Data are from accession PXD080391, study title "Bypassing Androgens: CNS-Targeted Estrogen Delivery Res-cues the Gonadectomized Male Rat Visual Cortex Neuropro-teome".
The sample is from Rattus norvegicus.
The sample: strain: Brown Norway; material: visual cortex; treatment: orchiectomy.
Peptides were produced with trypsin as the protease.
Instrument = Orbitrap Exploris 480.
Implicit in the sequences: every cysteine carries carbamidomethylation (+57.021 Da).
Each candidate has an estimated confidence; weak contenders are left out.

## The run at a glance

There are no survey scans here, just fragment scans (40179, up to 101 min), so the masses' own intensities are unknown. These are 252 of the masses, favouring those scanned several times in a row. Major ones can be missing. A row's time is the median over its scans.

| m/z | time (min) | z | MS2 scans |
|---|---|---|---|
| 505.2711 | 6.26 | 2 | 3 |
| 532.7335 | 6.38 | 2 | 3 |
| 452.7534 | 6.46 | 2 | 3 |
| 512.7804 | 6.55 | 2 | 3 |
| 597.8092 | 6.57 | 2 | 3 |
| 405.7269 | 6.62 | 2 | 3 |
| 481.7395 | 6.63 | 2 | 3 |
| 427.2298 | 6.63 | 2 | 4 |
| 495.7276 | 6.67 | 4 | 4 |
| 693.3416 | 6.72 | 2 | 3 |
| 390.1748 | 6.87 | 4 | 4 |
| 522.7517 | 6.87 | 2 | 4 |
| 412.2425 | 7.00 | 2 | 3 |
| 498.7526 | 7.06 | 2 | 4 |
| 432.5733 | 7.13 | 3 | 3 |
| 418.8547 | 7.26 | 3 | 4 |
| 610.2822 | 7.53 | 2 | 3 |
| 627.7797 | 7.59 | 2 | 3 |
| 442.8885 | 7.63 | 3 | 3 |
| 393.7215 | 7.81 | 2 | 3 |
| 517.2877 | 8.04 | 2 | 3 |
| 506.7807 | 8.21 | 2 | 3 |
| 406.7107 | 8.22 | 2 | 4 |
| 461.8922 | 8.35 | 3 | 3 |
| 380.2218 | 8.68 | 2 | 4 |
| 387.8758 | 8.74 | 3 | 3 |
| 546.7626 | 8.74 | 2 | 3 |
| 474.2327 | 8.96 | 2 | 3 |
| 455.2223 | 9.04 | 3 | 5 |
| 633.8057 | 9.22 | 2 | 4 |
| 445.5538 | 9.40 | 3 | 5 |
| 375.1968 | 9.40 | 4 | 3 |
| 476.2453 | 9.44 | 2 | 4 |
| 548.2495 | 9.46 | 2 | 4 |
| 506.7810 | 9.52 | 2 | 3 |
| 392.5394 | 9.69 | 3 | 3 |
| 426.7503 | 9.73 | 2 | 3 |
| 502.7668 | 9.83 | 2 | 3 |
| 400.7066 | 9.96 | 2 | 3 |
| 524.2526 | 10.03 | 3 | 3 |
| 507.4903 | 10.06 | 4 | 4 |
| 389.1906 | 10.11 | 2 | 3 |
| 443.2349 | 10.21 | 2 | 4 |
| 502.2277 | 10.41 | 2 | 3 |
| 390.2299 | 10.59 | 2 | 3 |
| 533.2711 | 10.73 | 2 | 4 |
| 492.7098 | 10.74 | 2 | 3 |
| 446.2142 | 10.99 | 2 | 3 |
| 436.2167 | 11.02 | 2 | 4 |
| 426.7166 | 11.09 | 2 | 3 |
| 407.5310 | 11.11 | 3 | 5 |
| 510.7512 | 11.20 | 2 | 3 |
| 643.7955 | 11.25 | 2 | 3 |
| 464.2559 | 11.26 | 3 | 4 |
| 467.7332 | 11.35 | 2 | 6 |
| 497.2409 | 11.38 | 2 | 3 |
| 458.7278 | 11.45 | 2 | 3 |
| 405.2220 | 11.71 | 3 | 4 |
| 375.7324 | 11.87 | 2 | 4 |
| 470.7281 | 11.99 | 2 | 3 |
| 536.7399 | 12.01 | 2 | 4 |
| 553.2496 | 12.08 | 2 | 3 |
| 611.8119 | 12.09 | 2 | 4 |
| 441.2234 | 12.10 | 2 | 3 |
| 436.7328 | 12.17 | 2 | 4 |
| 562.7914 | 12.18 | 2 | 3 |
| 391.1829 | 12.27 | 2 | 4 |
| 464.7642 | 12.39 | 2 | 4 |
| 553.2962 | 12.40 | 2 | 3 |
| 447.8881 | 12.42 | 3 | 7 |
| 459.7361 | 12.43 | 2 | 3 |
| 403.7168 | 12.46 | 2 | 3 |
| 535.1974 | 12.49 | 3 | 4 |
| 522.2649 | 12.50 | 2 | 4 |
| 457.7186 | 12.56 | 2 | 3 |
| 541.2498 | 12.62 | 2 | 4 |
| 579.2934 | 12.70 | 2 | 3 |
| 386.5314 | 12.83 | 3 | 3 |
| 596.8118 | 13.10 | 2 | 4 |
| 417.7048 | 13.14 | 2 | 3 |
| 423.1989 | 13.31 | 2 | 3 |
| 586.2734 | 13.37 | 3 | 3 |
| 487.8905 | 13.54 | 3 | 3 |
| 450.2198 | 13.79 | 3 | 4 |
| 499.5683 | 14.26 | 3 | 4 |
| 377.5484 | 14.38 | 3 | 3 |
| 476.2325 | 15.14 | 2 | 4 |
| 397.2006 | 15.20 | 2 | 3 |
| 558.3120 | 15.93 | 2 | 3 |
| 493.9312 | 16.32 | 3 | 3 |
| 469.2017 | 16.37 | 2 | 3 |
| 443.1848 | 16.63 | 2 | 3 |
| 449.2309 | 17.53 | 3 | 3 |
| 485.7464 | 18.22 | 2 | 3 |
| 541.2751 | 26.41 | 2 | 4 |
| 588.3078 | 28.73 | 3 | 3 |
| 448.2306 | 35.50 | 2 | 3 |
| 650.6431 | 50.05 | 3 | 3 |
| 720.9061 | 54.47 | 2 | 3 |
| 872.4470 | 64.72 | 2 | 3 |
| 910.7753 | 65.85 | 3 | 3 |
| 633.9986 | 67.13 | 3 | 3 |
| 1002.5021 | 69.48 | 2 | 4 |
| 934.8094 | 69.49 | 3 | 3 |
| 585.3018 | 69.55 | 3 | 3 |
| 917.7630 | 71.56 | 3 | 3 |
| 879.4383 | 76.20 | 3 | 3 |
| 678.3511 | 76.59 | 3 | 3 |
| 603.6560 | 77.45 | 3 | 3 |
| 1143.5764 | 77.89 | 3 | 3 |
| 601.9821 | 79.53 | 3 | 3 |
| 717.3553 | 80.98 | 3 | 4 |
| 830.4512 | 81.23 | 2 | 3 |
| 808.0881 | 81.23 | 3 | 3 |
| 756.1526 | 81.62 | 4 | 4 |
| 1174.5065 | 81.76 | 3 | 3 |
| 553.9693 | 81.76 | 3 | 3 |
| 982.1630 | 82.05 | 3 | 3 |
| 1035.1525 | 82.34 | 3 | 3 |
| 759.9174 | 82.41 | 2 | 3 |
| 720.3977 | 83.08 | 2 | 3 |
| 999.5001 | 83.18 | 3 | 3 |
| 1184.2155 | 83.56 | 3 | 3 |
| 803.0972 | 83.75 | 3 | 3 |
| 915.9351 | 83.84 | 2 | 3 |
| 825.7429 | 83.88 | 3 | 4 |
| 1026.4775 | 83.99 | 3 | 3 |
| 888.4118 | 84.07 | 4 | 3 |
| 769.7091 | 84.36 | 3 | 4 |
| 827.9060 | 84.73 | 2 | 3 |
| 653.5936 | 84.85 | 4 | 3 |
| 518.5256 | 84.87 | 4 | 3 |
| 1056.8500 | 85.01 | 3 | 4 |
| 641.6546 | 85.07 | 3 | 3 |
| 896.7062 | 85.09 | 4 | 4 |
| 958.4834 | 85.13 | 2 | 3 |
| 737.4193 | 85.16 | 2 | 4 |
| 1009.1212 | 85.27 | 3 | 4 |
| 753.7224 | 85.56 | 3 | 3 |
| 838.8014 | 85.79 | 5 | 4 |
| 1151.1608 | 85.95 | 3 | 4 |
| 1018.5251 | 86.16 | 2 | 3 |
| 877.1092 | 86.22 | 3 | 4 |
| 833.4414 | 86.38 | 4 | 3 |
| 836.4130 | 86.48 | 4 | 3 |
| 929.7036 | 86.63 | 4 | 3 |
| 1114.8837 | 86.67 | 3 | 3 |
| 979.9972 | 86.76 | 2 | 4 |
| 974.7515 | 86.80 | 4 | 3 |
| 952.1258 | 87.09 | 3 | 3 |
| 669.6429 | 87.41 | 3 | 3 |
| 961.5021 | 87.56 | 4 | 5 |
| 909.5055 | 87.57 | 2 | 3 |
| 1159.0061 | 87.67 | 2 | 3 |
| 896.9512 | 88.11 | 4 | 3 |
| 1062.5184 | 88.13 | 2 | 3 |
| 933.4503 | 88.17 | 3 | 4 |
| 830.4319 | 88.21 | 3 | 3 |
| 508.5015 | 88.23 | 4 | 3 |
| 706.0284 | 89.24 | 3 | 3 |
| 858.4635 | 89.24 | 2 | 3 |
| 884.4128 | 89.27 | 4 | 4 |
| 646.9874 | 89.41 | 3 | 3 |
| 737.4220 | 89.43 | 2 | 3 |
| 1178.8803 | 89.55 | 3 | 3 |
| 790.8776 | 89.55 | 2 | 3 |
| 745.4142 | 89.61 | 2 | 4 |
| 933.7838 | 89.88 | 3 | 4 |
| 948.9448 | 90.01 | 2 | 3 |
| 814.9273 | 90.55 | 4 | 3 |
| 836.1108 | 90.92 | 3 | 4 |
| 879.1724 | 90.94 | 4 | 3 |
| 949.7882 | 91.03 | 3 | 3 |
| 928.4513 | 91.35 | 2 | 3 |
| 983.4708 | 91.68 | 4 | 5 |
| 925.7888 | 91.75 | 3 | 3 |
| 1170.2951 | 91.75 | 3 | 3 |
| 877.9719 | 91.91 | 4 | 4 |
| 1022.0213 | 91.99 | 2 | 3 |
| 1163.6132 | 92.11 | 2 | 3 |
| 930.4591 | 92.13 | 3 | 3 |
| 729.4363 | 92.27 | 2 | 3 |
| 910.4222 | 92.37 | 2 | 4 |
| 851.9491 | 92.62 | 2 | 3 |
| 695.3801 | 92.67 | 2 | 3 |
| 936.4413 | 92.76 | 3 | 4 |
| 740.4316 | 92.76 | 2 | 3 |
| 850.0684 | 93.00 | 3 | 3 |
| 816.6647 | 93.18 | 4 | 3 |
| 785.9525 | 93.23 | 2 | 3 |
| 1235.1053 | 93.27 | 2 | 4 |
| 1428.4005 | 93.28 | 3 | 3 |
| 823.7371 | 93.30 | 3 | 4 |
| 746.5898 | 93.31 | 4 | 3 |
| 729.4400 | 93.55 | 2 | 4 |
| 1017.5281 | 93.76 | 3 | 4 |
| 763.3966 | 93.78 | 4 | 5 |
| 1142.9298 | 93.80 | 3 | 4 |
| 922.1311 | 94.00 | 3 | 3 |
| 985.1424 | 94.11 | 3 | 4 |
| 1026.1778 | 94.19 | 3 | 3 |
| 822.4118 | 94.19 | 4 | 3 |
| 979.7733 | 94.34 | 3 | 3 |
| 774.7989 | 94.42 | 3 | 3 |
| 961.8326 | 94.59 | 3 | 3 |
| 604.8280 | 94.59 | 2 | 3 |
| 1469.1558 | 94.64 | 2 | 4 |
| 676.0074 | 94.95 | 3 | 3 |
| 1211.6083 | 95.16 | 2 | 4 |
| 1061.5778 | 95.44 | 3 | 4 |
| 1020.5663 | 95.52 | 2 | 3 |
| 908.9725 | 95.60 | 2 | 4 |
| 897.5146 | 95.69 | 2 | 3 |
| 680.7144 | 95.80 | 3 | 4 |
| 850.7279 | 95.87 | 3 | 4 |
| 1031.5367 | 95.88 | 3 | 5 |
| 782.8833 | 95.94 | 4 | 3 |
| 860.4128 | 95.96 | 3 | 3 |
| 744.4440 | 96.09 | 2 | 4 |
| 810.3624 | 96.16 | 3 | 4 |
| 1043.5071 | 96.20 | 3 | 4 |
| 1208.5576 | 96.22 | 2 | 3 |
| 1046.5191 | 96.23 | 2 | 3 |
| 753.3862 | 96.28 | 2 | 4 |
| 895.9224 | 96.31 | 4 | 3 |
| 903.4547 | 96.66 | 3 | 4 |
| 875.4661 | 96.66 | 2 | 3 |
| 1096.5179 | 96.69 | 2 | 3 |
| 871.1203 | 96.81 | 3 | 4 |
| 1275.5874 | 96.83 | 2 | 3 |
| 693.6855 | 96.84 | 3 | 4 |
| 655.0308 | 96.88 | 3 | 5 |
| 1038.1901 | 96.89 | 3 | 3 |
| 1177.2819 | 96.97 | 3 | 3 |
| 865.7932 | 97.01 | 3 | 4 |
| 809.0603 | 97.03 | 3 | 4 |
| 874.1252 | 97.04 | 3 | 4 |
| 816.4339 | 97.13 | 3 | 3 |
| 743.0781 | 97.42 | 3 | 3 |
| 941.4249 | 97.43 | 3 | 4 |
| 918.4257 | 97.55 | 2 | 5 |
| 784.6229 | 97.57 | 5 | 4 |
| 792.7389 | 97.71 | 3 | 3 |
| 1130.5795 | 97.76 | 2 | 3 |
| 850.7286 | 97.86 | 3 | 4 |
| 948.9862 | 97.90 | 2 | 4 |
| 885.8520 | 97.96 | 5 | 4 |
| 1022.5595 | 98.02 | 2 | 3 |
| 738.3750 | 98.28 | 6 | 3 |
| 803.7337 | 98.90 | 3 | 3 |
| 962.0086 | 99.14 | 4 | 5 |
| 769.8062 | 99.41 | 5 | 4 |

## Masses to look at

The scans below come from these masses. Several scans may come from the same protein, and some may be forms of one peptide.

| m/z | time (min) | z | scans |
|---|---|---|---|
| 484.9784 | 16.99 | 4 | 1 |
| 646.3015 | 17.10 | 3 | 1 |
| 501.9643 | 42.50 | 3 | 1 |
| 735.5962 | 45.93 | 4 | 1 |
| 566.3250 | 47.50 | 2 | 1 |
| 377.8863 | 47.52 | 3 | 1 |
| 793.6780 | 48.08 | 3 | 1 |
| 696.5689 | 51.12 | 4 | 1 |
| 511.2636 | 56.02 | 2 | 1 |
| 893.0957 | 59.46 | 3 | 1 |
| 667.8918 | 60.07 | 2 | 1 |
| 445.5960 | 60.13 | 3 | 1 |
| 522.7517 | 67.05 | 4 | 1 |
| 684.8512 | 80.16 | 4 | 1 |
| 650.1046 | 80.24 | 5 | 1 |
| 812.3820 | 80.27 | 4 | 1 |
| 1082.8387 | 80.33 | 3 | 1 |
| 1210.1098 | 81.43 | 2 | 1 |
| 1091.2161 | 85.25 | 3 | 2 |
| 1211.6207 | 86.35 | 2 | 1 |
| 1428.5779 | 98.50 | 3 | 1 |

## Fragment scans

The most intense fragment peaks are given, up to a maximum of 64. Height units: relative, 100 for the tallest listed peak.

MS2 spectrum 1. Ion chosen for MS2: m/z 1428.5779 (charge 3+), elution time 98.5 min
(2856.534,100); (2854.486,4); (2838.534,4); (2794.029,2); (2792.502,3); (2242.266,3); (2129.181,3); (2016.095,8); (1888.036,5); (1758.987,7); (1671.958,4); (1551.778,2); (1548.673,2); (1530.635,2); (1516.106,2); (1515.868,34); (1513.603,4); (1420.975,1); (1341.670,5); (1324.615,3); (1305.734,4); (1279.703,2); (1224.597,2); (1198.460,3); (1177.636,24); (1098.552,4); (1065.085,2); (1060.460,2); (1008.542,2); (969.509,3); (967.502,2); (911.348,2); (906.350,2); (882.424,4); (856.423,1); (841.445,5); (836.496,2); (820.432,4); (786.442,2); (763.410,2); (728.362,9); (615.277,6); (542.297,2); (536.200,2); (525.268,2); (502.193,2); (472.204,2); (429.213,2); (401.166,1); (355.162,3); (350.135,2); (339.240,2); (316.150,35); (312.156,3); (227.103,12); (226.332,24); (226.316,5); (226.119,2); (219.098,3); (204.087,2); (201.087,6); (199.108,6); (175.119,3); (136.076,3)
Candidate: GEEGYPQEGILEDMPVDPSSEAYEM[+15.9949]PSEEGYQDYEPEA picked at isotope +1
ID confidence: weak
Fragment matches:
m/z 136.076: imm Y
m/z 201.087: y2-H2O
m/z 219.098: y2
m/z 316.150: y3
m/z 536.200: b5
m/z 1060.460: b10
m/z 1513.603: y13
m/z 1530.635: b14-H2O

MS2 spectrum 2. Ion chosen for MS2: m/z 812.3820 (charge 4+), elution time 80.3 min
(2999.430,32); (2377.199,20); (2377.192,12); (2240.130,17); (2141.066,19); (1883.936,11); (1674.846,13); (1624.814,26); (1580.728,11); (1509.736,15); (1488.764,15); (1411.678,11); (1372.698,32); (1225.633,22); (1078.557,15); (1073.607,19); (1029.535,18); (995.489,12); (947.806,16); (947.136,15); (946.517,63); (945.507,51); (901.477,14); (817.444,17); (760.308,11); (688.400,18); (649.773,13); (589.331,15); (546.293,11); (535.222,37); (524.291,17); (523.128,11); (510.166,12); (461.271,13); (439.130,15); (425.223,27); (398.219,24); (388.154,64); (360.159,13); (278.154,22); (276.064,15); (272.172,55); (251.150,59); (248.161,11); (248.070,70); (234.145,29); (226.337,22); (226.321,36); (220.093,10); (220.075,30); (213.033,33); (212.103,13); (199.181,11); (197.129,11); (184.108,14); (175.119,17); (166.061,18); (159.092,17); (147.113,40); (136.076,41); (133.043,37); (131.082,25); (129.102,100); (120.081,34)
Candidate: SCCDYALHVDITHWNDSVKQEVQNLSK
ID confidence: very strong
Fragment matches:
m/z 129.102: y1-H2O
m/z 133.043: imm C(cam)
m/z 136.076: imm Y
m/z 147.113: y1
m/z 159.092: imm W
m/z 220.075: a2
m/z 234.145: y2
m/z 248.070: b2
m/z 439.130: internal CDY
m/z 461.271: y4
m/z 510.166: internal CDYA
m/z 523.128: b4
m/z 589.331: y5
m/z 688.400: y6
m/z 817.444: y7
m/z 945.507: y8
m/z 947.136: y24(3+)
m/z 1488.764: y13
m/z 1674.846: y14
m/z 2141.066: y18
m/z 2240.130: y19
m/z 2377.192: y20
m/z 2999.430: y25

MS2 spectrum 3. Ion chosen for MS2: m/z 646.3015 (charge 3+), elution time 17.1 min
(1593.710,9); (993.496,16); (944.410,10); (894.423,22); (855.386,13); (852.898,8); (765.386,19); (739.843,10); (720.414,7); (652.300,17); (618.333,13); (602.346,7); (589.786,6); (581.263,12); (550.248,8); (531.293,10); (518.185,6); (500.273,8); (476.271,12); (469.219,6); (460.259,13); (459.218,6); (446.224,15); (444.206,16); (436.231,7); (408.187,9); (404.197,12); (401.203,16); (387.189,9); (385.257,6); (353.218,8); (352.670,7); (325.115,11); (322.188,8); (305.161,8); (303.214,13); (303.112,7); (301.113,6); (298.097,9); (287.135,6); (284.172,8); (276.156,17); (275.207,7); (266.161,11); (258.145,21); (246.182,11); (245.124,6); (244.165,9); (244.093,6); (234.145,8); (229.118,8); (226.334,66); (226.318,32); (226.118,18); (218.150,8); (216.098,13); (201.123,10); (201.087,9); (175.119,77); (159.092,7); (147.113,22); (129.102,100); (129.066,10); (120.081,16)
Candidate: TNKN[+0.9840]GGNQEVEIAHCHK
ID confidence: very strong
Fragment matches:
m/z 129.102: y1-H2O
m/z 147.113: y1
m/z 216.098: b2
m/z 266.161: y2-H2O
m/z 284.172: y2
m/z 287.135: b6(2+)
m/z 322.188: internal IAH
m/z 408.187: b8(2+)
m/z 444.206: y3
m/z 459.218: b4
m/z 581.263: y4
m/z 652.300: y5
m/z 739.843: y13(2+)
m/z 765.386: y6
m/z 852.898: y15-NH3(2+)
m/z 894.423: y7
m/z 944.410: b9
m/z 993.496: y8
m/z 1593.710: y14

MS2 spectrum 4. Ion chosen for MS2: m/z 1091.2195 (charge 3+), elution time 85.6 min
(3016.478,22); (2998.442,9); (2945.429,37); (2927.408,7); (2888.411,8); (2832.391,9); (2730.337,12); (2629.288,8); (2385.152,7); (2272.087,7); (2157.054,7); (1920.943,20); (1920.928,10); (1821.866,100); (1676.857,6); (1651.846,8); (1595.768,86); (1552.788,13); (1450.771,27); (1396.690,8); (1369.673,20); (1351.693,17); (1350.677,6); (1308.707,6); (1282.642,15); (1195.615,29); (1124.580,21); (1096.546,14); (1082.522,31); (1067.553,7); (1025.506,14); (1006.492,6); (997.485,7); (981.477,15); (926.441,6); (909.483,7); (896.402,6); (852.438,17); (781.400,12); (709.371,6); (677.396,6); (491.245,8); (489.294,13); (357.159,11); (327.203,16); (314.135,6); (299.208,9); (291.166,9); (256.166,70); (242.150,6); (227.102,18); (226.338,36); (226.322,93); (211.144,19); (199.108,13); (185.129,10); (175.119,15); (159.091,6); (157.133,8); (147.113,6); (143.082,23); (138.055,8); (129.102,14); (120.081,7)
Candidate: AALAGGTTMIIDHVVPEPESSLTEAYEKWR
ID confidence: very strong
Fragment matches:
m/z 143.082: b2
m/z 157.133: internal AL-CO
m/z 159.091: imm W
m/z 175.119: y1
m/z 185.129: internal AL
m/z 199.108: internal PE-CO
m/z 227.102: internal PE
m/z 242.150: internal LAG
m/z 256.166: b3
m/z 299.208: a4
m/z 314.135: internal PES
m/z 327.203: b4
m/z 489.294: y3
m/z 491.245: y7(2+)
m/z 781.400: y5
m/z 852.438: y6
m/z 981.477: y7
m/z 1082.522: y8
m/z 1195.615: y9
m/z 1282.642: y10
m/z 1351.693: b14
m/z 1369.673: y11
m/z 1450.771: b15
m/z 1595.768: y13
m/z 1676.857: b17
m/z 1821.866: y15
m/z 1920.928: y16
m/z 2157.054: y18
m/z 2272.087: y19
m/z 2385.152: y20
m/z 2629.288: y22
m/z 2730.337: y23
m/z 2888.411: y25
m/z 2927.408: y26-H2O
m/z 2945.429: y26
m/z 2998.442: y27-H2O
m/z 3016.478: y27

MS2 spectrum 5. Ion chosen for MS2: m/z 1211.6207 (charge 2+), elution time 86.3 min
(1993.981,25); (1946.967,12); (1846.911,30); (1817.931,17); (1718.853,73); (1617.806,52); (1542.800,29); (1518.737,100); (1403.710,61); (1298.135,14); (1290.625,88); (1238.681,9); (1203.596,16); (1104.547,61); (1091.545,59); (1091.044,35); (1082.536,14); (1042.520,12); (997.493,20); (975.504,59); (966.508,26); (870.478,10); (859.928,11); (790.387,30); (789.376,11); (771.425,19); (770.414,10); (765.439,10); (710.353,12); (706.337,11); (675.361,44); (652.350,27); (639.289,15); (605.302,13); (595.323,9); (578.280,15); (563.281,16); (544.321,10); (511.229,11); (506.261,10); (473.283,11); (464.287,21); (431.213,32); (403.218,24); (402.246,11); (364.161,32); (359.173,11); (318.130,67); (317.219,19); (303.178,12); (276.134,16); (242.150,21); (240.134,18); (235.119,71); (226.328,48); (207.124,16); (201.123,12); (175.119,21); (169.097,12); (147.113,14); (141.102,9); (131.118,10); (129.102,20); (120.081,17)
Candidate: LQPHEFQGGTFTISNLGMFGIK
ID confidence: very strong
Fragment matches:
m/z 120.081: imm F
m/z 129.102: y1-H2O
m/z 147.113: y1
m/z 242.150: b2
m/z 317.219: y3
m/z 464.287: y4
m/z 595.323: y5
m/z 605.302: b5
m/z 652.350: y6
m/z 765.439: y7
m/z 966.508: y9
m/z 1042.520: y19(2+)
m/z 1082.536: y20-NH3(2+)
m/z 1091.044: y20(2+)
m/z 1091.545: y20(2+) isotope
m/z 1542.800: y15
m/z 1817.931: y17
m/z 1946.967: y18
Looks chimeric with: TTDIFQTVDLWEGKDMAAVQR (2+, m/z 1212.59): y1 175.119, y2 303.178, b3 318.130, y3 402.246, b4 431.213, y4 473.283, y5 544.321, b5 578.280, y6 675.361, b6 706.337, y7 790.387, y9 975.504, y10 1104.547, y11 1290.625, y12 1403.710, y13 1518.737, y14 1617.806, y15 1718.853, y16 1846.911, y17 1993.981

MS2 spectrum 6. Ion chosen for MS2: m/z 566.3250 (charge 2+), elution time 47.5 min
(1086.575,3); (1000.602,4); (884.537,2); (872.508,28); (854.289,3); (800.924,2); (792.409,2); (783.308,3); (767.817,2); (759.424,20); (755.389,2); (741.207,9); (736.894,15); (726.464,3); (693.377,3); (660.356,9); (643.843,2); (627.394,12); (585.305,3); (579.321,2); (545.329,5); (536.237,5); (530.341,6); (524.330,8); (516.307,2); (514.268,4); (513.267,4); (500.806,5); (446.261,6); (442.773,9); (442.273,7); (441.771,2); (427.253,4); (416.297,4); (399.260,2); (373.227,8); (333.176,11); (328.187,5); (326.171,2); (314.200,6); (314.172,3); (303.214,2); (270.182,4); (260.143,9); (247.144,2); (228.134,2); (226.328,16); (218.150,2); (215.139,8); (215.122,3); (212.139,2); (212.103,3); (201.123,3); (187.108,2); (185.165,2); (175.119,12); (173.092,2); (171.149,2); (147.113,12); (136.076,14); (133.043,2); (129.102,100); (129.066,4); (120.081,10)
Candidate: MKIVDVIGEK
ID confidence: very strong
Fragment matches:
m/z 129.102: y1-H2O
m/z 147.113: y1
m/z 260.143: b2
m/z 270.182: internal VIG
m/z 314.172: internal VDV
m/z 328.187: internal IVD
m/z 333.176: y3
m/z 373.227: b3
m/z 427.253: internal IVDV
m/z 446.261: y4
m/z 500.806: y9(2+)
m/z 545.329: y5
m/z 660.356: y6
m/z 759.424: y7
m/z 872.508: y8
m/z 1000.602: y9

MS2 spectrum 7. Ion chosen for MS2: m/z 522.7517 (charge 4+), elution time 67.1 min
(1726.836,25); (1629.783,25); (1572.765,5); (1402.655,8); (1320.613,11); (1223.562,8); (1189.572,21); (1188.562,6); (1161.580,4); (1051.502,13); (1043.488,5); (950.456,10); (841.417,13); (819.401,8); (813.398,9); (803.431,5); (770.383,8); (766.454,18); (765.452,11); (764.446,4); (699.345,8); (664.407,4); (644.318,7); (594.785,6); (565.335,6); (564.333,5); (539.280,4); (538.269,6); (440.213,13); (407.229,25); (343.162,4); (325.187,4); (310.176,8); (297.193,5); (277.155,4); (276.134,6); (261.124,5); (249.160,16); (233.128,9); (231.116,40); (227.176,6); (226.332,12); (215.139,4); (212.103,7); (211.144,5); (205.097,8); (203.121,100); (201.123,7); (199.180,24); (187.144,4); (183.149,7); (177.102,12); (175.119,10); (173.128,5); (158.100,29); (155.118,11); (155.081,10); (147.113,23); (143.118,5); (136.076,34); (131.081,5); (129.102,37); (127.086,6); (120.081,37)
Candidate: MVMPGGIDVHTHFQMPYK
ID confidence: very strong
Fragment matches:
m/z 120.081: imm F
m/z 127.086: internal PG-CO
m/z 129.102: y1-H2O
m/z 136.076: imm Y
m/z 147.113: y1
m/z 155.081: internal PG
m/z 203.121: a2
m/z 212.103: internal PGG
m/z 231.116: b2
m/z 261.124: y4-NH3(2+)
m/z 276.134: internal FQ
m/z 310.176: y2
m/z 325.187: internal PGGI
m/z 343.162: internal GGID
m/z 407.229: y3
m/z 440.213: internal PGGID
m/z 538.269: y4
m/z 539.280: internal PGGIDV
m/z 594.785: y9(2+)
m/z 644.318: y10(2+)
m/z 813.398: y6
m/z 950.456: y7
m/z 1051.502: y8
m/z 1188.562: y9
m/z 1402.655: y11
m/z 1572.765: y13
m/z 1629.783: y14
m/z 1726.836: y15

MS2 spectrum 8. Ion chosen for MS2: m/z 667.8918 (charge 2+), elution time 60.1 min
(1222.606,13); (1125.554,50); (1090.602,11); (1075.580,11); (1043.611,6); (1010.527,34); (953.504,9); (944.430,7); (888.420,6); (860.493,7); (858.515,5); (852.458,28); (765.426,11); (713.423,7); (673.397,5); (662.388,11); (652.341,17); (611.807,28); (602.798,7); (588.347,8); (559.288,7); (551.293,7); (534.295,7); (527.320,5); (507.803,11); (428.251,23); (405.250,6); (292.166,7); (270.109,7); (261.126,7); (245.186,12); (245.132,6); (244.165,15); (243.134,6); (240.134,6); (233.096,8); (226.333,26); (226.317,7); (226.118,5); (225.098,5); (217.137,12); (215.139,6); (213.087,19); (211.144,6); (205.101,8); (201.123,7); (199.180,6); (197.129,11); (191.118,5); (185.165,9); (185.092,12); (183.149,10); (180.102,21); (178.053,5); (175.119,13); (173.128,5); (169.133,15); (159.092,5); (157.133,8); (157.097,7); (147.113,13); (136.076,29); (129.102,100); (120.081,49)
Candidate: KYLEKPVTMLL
ID confidence: strong
Fragment matches:
m/z 136.076: imm Y
m/z 245.186: y2
m/z 292.166: b2
m/z 405.250: b3
m/z 534.295: b4
m/z 662.388: b5
m/z 673.397: y6
m/z 858.515: b7
m/z 1043.611: y9
m/z 1090.602: b9

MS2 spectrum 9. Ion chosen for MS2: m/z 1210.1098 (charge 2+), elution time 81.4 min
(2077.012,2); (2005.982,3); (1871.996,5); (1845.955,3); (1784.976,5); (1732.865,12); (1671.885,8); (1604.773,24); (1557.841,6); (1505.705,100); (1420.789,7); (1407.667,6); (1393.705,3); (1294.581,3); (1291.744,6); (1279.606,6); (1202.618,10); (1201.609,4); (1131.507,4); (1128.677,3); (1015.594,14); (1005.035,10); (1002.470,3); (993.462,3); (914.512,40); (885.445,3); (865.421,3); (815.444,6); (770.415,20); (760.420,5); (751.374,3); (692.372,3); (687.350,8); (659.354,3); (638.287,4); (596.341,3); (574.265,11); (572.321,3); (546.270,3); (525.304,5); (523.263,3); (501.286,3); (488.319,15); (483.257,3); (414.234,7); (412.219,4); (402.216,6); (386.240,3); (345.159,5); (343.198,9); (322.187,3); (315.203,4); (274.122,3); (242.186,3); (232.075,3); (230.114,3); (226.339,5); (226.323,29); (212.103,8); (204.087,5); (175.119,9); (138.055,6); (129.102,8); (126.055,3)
Candidate: ASALACLKVPEANSSWMDTVIR
ID confidence: strong
Fragment matches:
m/z 175.119: y1
m/z 212.103: b3-H2O
m/z 230.114: b3
m/z 232.075: internal AC
m/z 242.186: internal LK
m/z 274.122: internal CL
m/z 315.203: a4
m/z 343.198: b4
m/z 345.159: internal LAC
m/z 386.240: a5
m/z 402.216: internal CLK
m/z 414.234: b5
m/z 488.319: y4
m/z 501.286: internal CLKV
m/z 546.270: a6
m/z 574.265: b6
m/z 659.354: a7
m/z 687.350: b7
m/z 815.444: b8
m/z 914.512: b9
m/z 1279.606: y11
m/z 1505.705: y13
m/z 1604.773: y14
m/z 1732.865: y15
m/z 1845.955: y16
m/z 2005.982: y17
m/z 2077.012: y18

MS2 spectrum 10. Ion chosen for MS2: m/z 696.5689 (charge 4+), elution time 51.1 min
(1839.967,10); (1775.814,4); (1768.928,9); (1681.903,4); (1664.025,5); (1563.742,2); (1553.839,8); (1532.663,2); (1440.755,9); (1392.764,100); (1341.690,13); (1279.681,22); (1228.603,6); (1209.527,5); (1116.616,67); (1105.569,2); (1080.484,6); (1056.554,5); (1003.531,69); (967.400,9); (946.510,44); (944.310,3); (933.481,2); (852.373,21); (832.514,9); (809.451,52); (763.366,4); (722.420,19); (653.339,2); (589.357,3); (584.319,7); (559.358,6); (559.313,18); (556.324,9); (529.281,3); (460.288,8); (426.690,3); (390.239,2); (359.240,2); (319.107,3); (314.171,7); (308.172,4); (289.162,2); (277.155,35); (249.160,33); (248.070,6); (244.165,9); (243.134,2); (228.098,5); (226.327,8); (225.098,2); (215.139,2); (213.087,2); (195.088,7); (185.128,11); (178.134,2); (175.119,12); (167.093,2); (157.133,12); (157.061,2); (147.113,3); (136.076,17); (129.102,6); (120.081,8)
Candidate: VSVCAETFNPDEEEDNDPRVVHPK
ID confidence: strong
Fragment matches:
m/z 120.081: imm F
m/z 129.102: y1-H2O
m/z 147.113: y1
m/z 244.165: y2
m/z 832.514: y7
m/z 1563.742: y13
m/z 1775.814: y15
Looks chimeric with: LYLGHSYVTAIR (2+, m/z 696.89): y1 175.119, b2 277.155, y3 359.240, b3 390.239, y4 460.288, y5 559.358, b5 584.319, y6 722.420, y7 809.451, b8 933.481, y8 946.510, y9 1003.531, b10 1105.569, y10 1116.616, y11 1279.681

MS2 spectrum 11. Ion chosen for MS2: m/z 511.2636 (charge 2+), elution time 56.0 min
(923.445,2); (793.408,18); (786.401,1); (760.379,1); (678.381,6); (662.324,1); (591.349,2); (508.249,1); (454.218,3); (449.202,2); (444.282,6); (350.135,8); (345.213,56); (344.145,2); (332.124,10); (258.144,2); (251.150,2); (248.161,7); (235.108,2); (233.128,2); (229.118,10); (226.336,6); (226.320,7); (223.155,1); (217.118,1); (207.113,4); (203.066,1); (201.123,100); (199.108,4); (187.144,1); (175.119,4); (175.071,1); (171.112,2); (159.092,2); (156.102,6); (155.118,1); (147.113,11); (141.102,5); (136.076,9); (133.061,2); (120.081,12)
Candidate: DIDSFVPTK
ID confidence: very strong
Fragment matches:
m/z 120.081: imm F
m/z 147.113: y1
m/z 171.112: internal PT-CO
m/z 175.071: internal DS-CO
m/z 199.108: internal PT
m/z 201.123: a2
m/z 203.066: internal DS
m/z 207.113: internal SF-CO
m/z 229.118: b2
m/z 235.108: internal SF
m/z 248.161: y2
m/z 332.124: internal DSF-H2O
m/z 344.145: b3
m/z 345.213: y3
m/z 350.135: internal DSF
m/z 444.282: y4
m/z 449.202: internal DSFV
m/z 591.349: y5
m/z 678.381: y6
m/z 793.408: y7

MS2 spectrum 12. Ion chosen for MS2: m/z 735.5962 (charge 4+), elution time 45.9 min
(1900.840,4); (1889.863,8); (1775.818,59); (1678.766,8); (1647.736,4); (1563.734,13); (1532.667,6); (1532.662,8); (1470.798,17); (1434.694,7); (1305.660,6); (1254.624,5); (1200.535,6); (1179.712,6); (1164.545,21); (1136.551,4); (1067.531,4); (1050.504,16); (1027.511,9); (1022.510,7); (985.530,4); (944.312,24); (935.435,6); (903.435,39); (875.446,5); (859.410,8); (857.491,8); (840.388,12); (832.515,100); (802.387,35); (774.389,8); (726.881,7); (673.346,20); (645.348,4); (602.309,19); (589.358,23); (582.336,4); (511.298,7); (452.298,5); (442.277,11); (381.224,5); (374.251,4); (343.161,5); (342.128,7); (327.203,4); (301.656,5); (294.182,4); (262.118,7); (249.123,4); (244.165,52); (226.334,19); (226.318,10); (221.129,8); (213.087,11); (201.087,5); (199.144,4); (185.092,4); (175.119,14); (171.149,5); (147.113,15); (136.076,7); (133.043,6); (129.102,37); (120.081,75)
Against scan 10, the neutral mass is about 156.11 Da heavier. The peaks in common include that scan's y1, y2, y7, y13 and y15.
Candidate: RVSVCAETFNPDEEEDNDPRVVHPK
ID confidence: very strong
Fragment matches:
m/z 120.081: b2-NH3(2+)
m/z 129.102: y1-H2O
m/z 133.043: imm C(cam)
m/z 147.113: y1
m/z 171.149: internal VV-CO
m/z 185.092: internal PD-CO
m/z 199.144: internal VV
m/z 201.087: internal AE
m/z 213.087: internal PD
m/z 221.129: internal TF-CO
m/z 244.165: y2
m/z 249.123: internal TF
m/z 262.118: internal FN
m/z 301.656: b5(2+)
m/z 342.128: internal PDE
m/z 381.224: y3
m/z 442.277: b4
m/z 452.298: internal PRVV
m/z 589.358: internal PRVVH
m/z 602.309: b5
m/z 645.348: a6
m/z 673.346: b6
m/z 774.389: a7
m/z 802.387: b7
m/z 832.515: y7
m/z 903.435: b8
m/z 1022.510: a9
m/z 1050.504: b9
m/z 1136.551: a10
m/z 1164.545: b10
m/z 1305.660: y11
m/z 1434.694: y12
m/z 1563.734: y13
m/z 1678.766: y14
m/z 1775.818: y15
m/z 1889.863: y16

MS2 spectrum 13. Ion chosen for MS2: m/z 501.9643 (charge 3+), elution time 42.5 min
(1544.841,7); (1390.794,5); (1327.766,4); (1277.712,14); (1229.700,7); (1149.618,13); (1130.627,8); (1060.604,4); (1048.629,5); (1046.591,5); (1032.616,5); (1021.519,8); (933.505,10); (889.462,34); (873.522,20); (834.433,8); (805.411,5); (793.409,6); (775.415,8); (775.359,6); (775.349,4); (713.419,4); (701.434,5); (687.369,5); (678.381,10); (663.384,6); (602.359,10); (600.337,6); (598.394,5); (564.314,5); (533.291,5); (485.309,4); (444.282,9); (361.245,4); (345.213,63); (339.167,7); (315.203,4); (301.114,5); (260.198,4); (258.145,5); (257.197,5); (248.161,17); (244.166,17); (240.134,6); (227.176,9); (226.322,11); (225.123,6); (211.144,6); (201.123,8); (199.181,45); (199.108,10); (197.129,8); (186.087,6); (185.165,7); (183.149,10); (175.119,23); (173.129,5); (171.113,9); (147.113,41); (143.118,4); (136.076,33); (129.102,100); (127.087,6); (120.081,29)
Relative to scan 11, the neutral mass is about 482.36 Da heavier. Recurring here: scan 11's y1, y2, y3, y4, y6 and y7.
Candidate: IIKKDIDSFVPTK
ID confidence: very strong
Fragment matches:
m/z 120.081: imm F
m/z 129.102: y1-H2O
m/z 147.113: y1
m/z 171.113: internal PT-CO
m/z 197.129: internal VP
m/z 199.108: internal PT
m/z 199.181: a2
m/z 227.176: b2
m/z 248.161: y2
m/z 257.197: internal KK
m/z 345.213: y3
m/z 444.282: y4
m/z 485.309: internal IKKD
m/z 598.394: b5
m/z 678.381: y6
m/z 793.409: y7
m/z 889.462: y8-NH3
m/z 1021.519: y9
m/z 1032.616: a9
m/z 1060.604: b9
m/z 1149.618: y10
m/z 1277.712: y11
m/z 1390.794: y12

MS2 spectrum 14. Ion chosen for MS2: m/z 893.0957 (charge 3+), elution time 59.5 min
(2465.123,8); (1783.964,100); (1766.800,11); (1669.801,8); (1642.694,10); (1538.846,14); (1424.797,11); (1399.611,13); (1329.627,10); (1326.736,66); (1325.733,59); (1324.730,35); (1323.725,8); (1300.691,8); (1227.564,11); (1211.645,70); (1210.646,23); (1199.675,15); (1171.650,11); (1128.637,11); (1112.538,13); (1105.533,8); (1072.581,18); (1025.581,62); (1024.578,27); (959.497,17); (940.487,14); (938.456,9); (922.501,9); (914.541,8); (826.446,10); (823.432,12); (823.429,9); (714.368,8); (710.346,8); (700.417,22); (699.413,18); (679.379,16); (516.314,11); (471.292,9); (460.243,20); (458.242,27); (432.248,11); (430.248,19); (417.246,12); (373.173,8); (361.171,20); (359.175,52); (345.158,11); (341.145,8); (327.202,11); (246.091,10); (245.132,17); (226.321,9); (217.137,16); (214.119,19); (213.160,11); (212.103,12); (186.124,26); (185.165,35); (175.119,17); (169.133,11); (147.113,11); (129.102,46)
Candidate: IVKTDEHVIDQGDDGDNFYVIER
ID confidence: very strong
Fragment matches:
m/z 175.119: y1
m/z 185.165: a2
m/z 213.160: b2
m/z 417.246: y3
m/z 516.314: y4
m/z 679.379: y5
m/z 823.432: b7
m/z 826.446: y6
m/z 922.501: b8
m/z 940.487: y7
m/z 1112.538: y9
m/z 1227.564: y10
m/z 1399.611: y12
m/z 1642.694: y14
m/z 2465.123: y21
Looks chimeric with: ISGDLEVLAEKCPNLK (2+, m/z 893.47): y1 147.113, b4 373.173, y4 471.292, b7 714.368, y8 959.497, y9 1072.581, y10 1171.650, y11 1300.691

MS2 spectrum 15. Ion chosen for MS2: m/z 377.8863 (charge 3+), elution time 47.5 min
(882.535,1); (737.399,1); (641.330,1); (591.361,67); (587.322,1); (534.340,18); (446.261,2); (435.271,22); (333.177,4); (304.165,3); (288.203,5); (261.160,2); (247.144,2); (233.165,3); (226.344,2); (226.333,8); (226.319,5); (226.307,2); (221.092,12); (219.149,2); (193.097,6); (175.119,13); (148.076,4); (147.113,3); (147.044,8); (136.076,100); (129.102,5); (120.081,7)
Same neutral mass as scan 6, at another charge and at about the same time. Shared peaks include scan 6's y1, y3 and y4.
Candidate: MKIVDVIGEK
ID confidence: strong
Fragment matches:
m/z 129.102: y1-H2O
m/z 147.113: y1
m/z 333.177: y3
m/z 446.261: y4
m/z 587.322: b5

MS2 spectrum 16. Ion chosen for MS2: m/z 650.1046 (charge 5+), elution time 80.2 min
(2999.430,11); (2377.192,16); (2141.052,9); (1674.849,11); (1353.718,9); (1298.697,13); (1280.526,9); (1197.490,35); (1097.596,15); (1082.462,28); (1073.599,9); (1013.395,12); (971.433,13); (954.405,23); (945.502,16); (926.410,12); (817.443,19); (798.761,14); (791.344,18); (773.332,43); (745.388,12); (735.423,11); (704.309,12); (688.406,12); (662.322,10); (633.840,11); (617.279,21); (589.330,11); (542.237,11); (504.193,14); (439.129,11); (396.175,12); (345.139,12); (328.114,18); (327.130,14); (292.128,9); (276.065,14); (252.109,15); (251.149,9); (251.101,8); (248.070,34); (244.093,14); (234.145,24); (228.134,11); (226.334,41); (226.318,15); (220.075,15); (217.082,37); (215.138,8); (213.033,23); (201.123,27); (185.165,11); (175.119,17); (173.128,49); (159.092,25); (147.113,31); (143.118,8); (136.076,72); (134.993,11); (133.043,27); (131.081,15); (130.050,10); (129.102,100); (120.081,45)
Same neutral mass as scan 2, in a different charge state and at about the same time. The peaks in common include that scan's y5, y6, y7, y8, y14, y18, y20 and y25.
Candidate: SCCDYALHVDITHWNDSVKQEVQNLSK
ID confidence: strong
Fragment matches:
m/z 129.102: y1-H2O
m/z 133.043: imm C(cam)
m/z 136.076: imm Y
m/z 147.113: y1
m/z 159.092: imm W
m/z 220.075: a2
m/z 234.145: y2
m/z 248.070: b2
m/z 439.129: internal CDY
m/z 504.193: b8(2+)
m/z 589.330: y5
m/z 688.406: y6
m/z 817.443: y7
m/z 945.502: y8
m/z 1073.599: y9
m/z 1674.849: y14
m/z 2141.052: y18
m/z 2377.192: y20
m/z 2999.430: y25

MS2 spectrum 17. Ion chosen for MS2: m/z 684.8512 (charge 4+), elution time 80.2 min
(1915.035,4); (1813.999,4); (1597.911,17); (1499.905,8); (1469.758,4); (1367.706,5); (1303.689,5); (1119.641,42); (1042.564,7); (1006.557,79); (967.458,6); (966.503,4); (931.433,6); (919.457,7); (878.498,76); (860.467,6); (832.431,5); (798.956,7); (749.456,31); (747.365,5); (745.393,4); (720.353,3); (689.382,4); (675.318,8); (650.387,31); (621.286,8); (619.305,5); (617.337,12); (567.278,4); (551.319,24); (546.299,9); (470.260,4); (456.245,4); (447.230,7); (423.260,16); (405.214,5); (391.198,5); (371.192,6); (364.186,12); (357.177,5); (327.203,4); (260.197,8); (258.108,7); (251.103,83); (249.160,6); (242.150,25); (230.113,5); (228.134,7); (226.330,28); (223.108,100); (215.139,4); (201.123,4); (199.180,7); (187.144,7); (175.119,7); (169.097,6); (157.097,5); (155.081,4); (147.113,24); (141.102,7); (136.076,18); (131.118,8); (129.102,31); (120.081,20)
Relative to scan 5, the neutral mass is about 314.15 Da heavier. The peaks in common include that scan's y1 and y9. Moved by the same mass: that scan's b5 to 919.457 (b8 here).
Candidate: EGKLQPHEFQGGTFTISNLGMFGIK
ID confidence: weak
Fragment matches:
m/z 120.081: imm F
m/z 129.102: y1-H2O
m/z 147.113: y1
m/z 260.197: y2
m/z 919.457: b8
m/z 966.503: y9
Looks chimeric with: LGNDFMGLTLASSQAVSNAR (3+, m/z 684.68): y1 175.119, y4 447.230, y5 546.299, y6 617.337, y7 745.393, y8 832.431

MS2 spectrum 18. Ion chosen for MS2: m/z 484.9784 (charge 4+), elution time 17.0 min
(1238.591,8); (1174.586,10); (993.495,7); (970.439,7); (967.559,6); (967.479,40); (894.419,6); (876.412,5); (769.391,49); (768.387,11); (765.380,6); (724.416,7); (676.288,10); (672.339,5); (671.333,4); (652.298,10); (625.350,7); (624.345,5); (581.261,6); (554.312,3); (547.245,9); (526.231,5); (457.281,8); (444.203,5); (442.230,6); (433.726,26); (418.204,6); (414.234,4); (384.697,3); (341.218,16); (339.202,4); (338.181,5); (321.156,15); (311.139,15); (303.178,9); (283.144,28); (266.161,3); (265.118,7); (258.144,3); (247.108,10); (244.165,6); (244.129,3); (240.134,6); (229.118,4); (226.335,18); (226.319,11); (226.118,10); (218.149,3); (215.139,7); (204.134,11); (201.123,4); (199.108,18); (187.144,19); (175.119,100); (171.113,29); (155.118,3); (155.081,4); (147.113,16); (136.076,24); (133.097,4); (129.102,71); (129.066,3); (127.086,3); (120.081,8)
The same neutral mass as scan 3, in a different charge state and at about the same time. Shared peaks include that scan's y1, y3, y4, y5, y6, y7 and y8.
Candidate: TNKN[+0.9840]GGNQEVEIAHCHK
ID confidence: weak
Other candidates: TN[+0.9840]KNGGNQEVEIAHCHK [very weak]; TNKNGGN[+0.9840]QEVEIAHCHK [very weak]
Fragment matches for the first candidate:
m/z 129.102: y1-H2O
m/z 147.113: y1
m/z 266.161: y2-H2O
m/z 444.203: y3
m/z 581.261: y4
m/z 652.298: y5
m/z 765.380: y6
m/z 876.412: y7-H2O
m/z 894.419: y7
m/z 993.495: y8

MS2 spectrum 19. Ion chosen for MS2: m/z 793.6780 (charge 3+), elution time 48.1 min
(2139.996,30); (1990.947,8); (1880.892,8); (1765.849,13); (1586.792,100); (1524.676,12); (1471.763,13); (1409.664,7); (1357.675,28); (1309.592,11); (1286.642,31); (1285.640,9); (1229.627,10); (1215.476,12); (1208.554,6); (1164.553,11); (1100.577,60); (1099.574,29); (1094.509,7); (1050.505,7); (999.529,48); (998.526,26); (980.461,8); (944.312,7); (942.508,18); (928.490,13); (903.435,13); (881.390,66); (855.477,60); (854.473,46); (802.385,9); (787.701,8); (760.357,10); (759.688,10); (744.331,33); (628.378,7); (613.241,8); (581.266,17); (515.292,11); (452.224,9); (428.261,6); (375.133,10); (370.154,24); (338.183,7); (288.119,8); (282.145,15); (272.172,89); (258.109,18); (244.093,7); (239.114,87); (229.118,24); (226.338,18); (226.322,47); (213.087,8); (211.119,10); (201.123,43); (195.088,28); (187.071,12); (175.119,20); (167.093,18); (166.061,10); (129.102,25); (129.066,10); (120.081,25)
Compared with scan 12, the neutral mass is about 560.34 Da lighter. Recurring here: scan 12's b7, b8, b9 and b10. Moved by the same mass: scan 12's y7 to 272.172 (y2 here), y15 to 1215.476 (y10 here).
Candidate: RVSVCAETFNPDEEEDNDPR
ID confidence: strong
Fragment matches:
m/z 120.081: b2-NH3(2+)
m/z 175.119: y1
m/z 272.172: y2
m/z 452.224: b8(2+)
m/z 744.331: b13-H2O(2+)
m/z 802.385: b7
m/z 903.435: b8
m/z 1050.505: b9
m/z 1164.553: b10
m/z 1215.476: y10
Looks chimeric with: EVAGETGSPELSGVPR (2+, m/z 792.90): b2 229.118, y4 428.261, y5 515.292, y6 628.378, y8 854.473, y10 998.526, y11 1099.574, y13 1285.640

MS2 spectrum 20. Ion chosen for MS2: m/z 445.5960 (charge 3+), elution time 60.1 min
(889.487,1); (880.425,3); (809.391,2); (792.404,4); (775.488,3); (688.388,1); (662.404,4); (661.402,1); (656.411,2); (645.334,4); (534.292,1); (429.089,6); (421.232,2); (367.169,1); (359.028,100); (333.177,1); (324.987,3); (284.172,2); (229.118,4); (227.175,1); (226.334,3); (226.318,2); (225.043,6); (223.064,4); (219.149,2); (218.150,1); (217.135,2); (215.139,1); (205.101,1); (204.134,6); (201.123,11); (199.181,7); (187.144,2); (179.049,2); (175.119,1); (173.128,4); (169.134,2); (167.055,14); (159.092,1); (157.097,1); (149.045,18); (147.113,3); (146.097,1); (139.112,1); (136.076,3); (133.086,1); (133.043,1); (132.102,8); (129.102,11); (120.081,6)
Candidate: KYLEKPVTMLL
ID confidence: weak
Fragment matches:
m/z 132.102: y1
m/z 136.076: imm Y
m/z 227.175: y2-H2O
m/z 534.292: b4

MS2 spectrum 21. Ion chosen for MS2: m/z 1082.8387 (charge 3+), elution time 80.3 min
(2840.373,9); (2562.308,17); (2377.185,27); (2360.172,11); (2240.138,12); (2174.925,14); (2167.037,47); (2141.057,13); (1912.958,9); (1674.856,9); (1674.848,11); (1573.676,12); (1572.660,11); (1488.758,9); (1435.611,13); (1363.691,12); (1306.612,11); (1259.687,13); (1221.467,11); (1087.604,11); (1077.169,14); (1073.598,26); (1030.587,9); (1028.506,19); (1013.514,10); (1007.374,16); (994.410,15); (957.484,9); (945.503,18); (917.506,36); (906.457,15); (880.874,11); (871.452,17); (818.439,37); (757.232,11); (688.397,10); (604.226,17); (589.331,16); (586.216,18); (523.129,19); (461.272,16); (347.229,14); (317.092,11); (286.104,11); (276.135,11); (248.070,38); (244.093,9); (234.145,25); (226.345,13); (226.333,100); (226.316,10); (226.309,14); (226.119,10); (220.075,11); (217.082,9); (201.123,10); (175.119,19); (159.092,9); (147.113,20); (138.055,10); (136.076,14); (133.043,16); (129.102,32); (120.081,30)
Same neutral mass as scan 2, in a different charge state and at about the same time. The peaks in common include that scan's y5, y6, y8, y13, y14, y18, y19 and y20.
Candidate: SCCDYALHVDITHWNDSVKQEVQNLSK
ID confidence: very strong
Fragment matches:
m/z 129.102: y1-H2O
m/z 133.043: imm C(cam)
m/z 136.076: imm Y
m/z 147.113: y1
m/z 159.092: imm W
m/z 201.123: internal LS
m/z 220.075: a2
m/z 234.145: y2
m/z 248.070: b2
m/z 347.229: y3
m/z 461.272: y4
m/z 523.129: b4
m/z 589.331: y5
m/z 688.397: y6
m/z 757.232: b6
m/z 906.457: y15(2+)
m/z 945.503: y8
m/z 994.410: b16(2+)
m/z 1007.374: b8
m/z 1013.514: y17(2+)
m/z 1073.598: y9
m/z 1077.169: p-NH3(3+)
m/z 1221.467: b10
m/z 1259.687: y11
m/z 1435.611: b12
m/z 1488.758: y13
m/z 1572.660: b13
m/z 1573.676: b13 isotope
m/z 1674.848: y14
m/z 1912.958: y16
m/z 2141.057: y18
m/z 2240.138: y19
m/z 2360.172: y20-NH3
m/z 2377.185: y20

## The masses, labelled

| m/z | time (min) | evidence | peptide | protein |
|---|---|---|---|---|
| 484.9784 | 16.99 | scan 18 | TNKN[+0.9840]GGNQEVEIAHCHK (uncertain) | Prkar2a |
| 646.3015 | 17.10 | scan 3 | TNKN[+0.9840]GGNQEVEIAHCHK | Prkar2a |
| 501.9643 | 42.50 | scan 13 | IIKKDIDSFVPTK | Dlat |
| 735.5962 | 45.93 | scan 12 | RVSVCAETFNPDEEEDNDPRVVHPK | Prkar2a |
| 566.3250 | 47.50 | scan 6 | MKIVDVIGEK | Prkar2a |
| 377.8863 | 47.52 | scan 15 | MKIVDVIGEK | Prkar2a |
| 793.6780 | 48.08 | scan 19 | RVSVCAETFNPDEEEDNDPR | Prkar2a |
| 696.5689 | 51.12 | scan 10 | VSVCAETFNPDEEEDNDPRVVHPK | Prkar2a |
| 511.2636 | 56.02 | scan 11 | DIDSFVPTK | Dlat |
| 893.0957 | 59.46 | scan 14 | IVKTDEHVIDQGDDGDNFYVIER | Prkar2a |
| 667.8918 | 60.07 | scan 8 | KYLEKPVTMLL | Dlat |
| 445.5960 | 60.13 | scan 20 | KYLEKPVTMLL (uncertain) | Dlat, if the peptide is right |
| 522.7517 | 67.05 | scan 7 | MVMPGGIDVHTHFQMPYK | Dpysl3 |
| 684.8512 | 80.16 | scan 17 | EGKLQPHEFQGGTFTISNLGMFGIK (uncertain) | Dlat, if the peptide is right |
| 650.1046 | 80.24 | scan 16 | SCCDYALHVDITHWNDSVKQEVQNLSK | Dpysl3 |
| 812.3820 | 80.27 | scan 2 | SCCDYALHVDITHWNDSVKQEVQNLSK | Dpysl3 |
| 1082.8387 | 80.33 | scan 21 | SCCDYALHVDITHWNDSVKQEVQNLSK | Dpysl3 |
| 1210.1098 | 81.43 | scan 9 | ASALACLKVPEANSSWMDTVIR | Dlat |
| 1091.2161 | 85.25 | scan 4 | AALAGGTTMIIDHVVPEPESSLTEAYEKWR | Dpysl3 |
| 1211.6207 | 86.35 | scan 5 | LQPHEFQGGTFTISNLGMFGIK | Dlat |
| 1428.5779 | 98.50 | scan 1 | GEEGYPQEGILEDMPVDPSSEAYEM[+15.9949]PSEEGYQDYEPEA picked at isotope +1 (uncertain) | Snca, if the peptide is right |

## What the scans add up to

- Scans 2, 4, 7, 16 and 21: 3 peptides of Dihydropyrimidinase-related protein 3 (Dpysl3, Q62952). These scans cover residues 64-81, 95-124 and 131-157 of its 570 residues.
- Scans 3, 6, 10, 12, 14, 15, 18 and 19: 6 peptides of cAMP-dependent protein kinase type II-alpha regulatory subunit (Prkar2a, P12368). These scans cover residues 95-119, 156-178, 268-277 and 313-329 of its 401 residues.
- Scans 5, 8, 9, 11 and 13: 5 peptides of Dihydrolipoyllysine-residue acetyltransferase component of pyruvate dehydrogenase complex, mitochondrial (Dlat, P08461). These scans cover residues 370-382, 468-489, 538-559 and 622-632 of its 632 residues. Scans 17 and 20 may belong here too.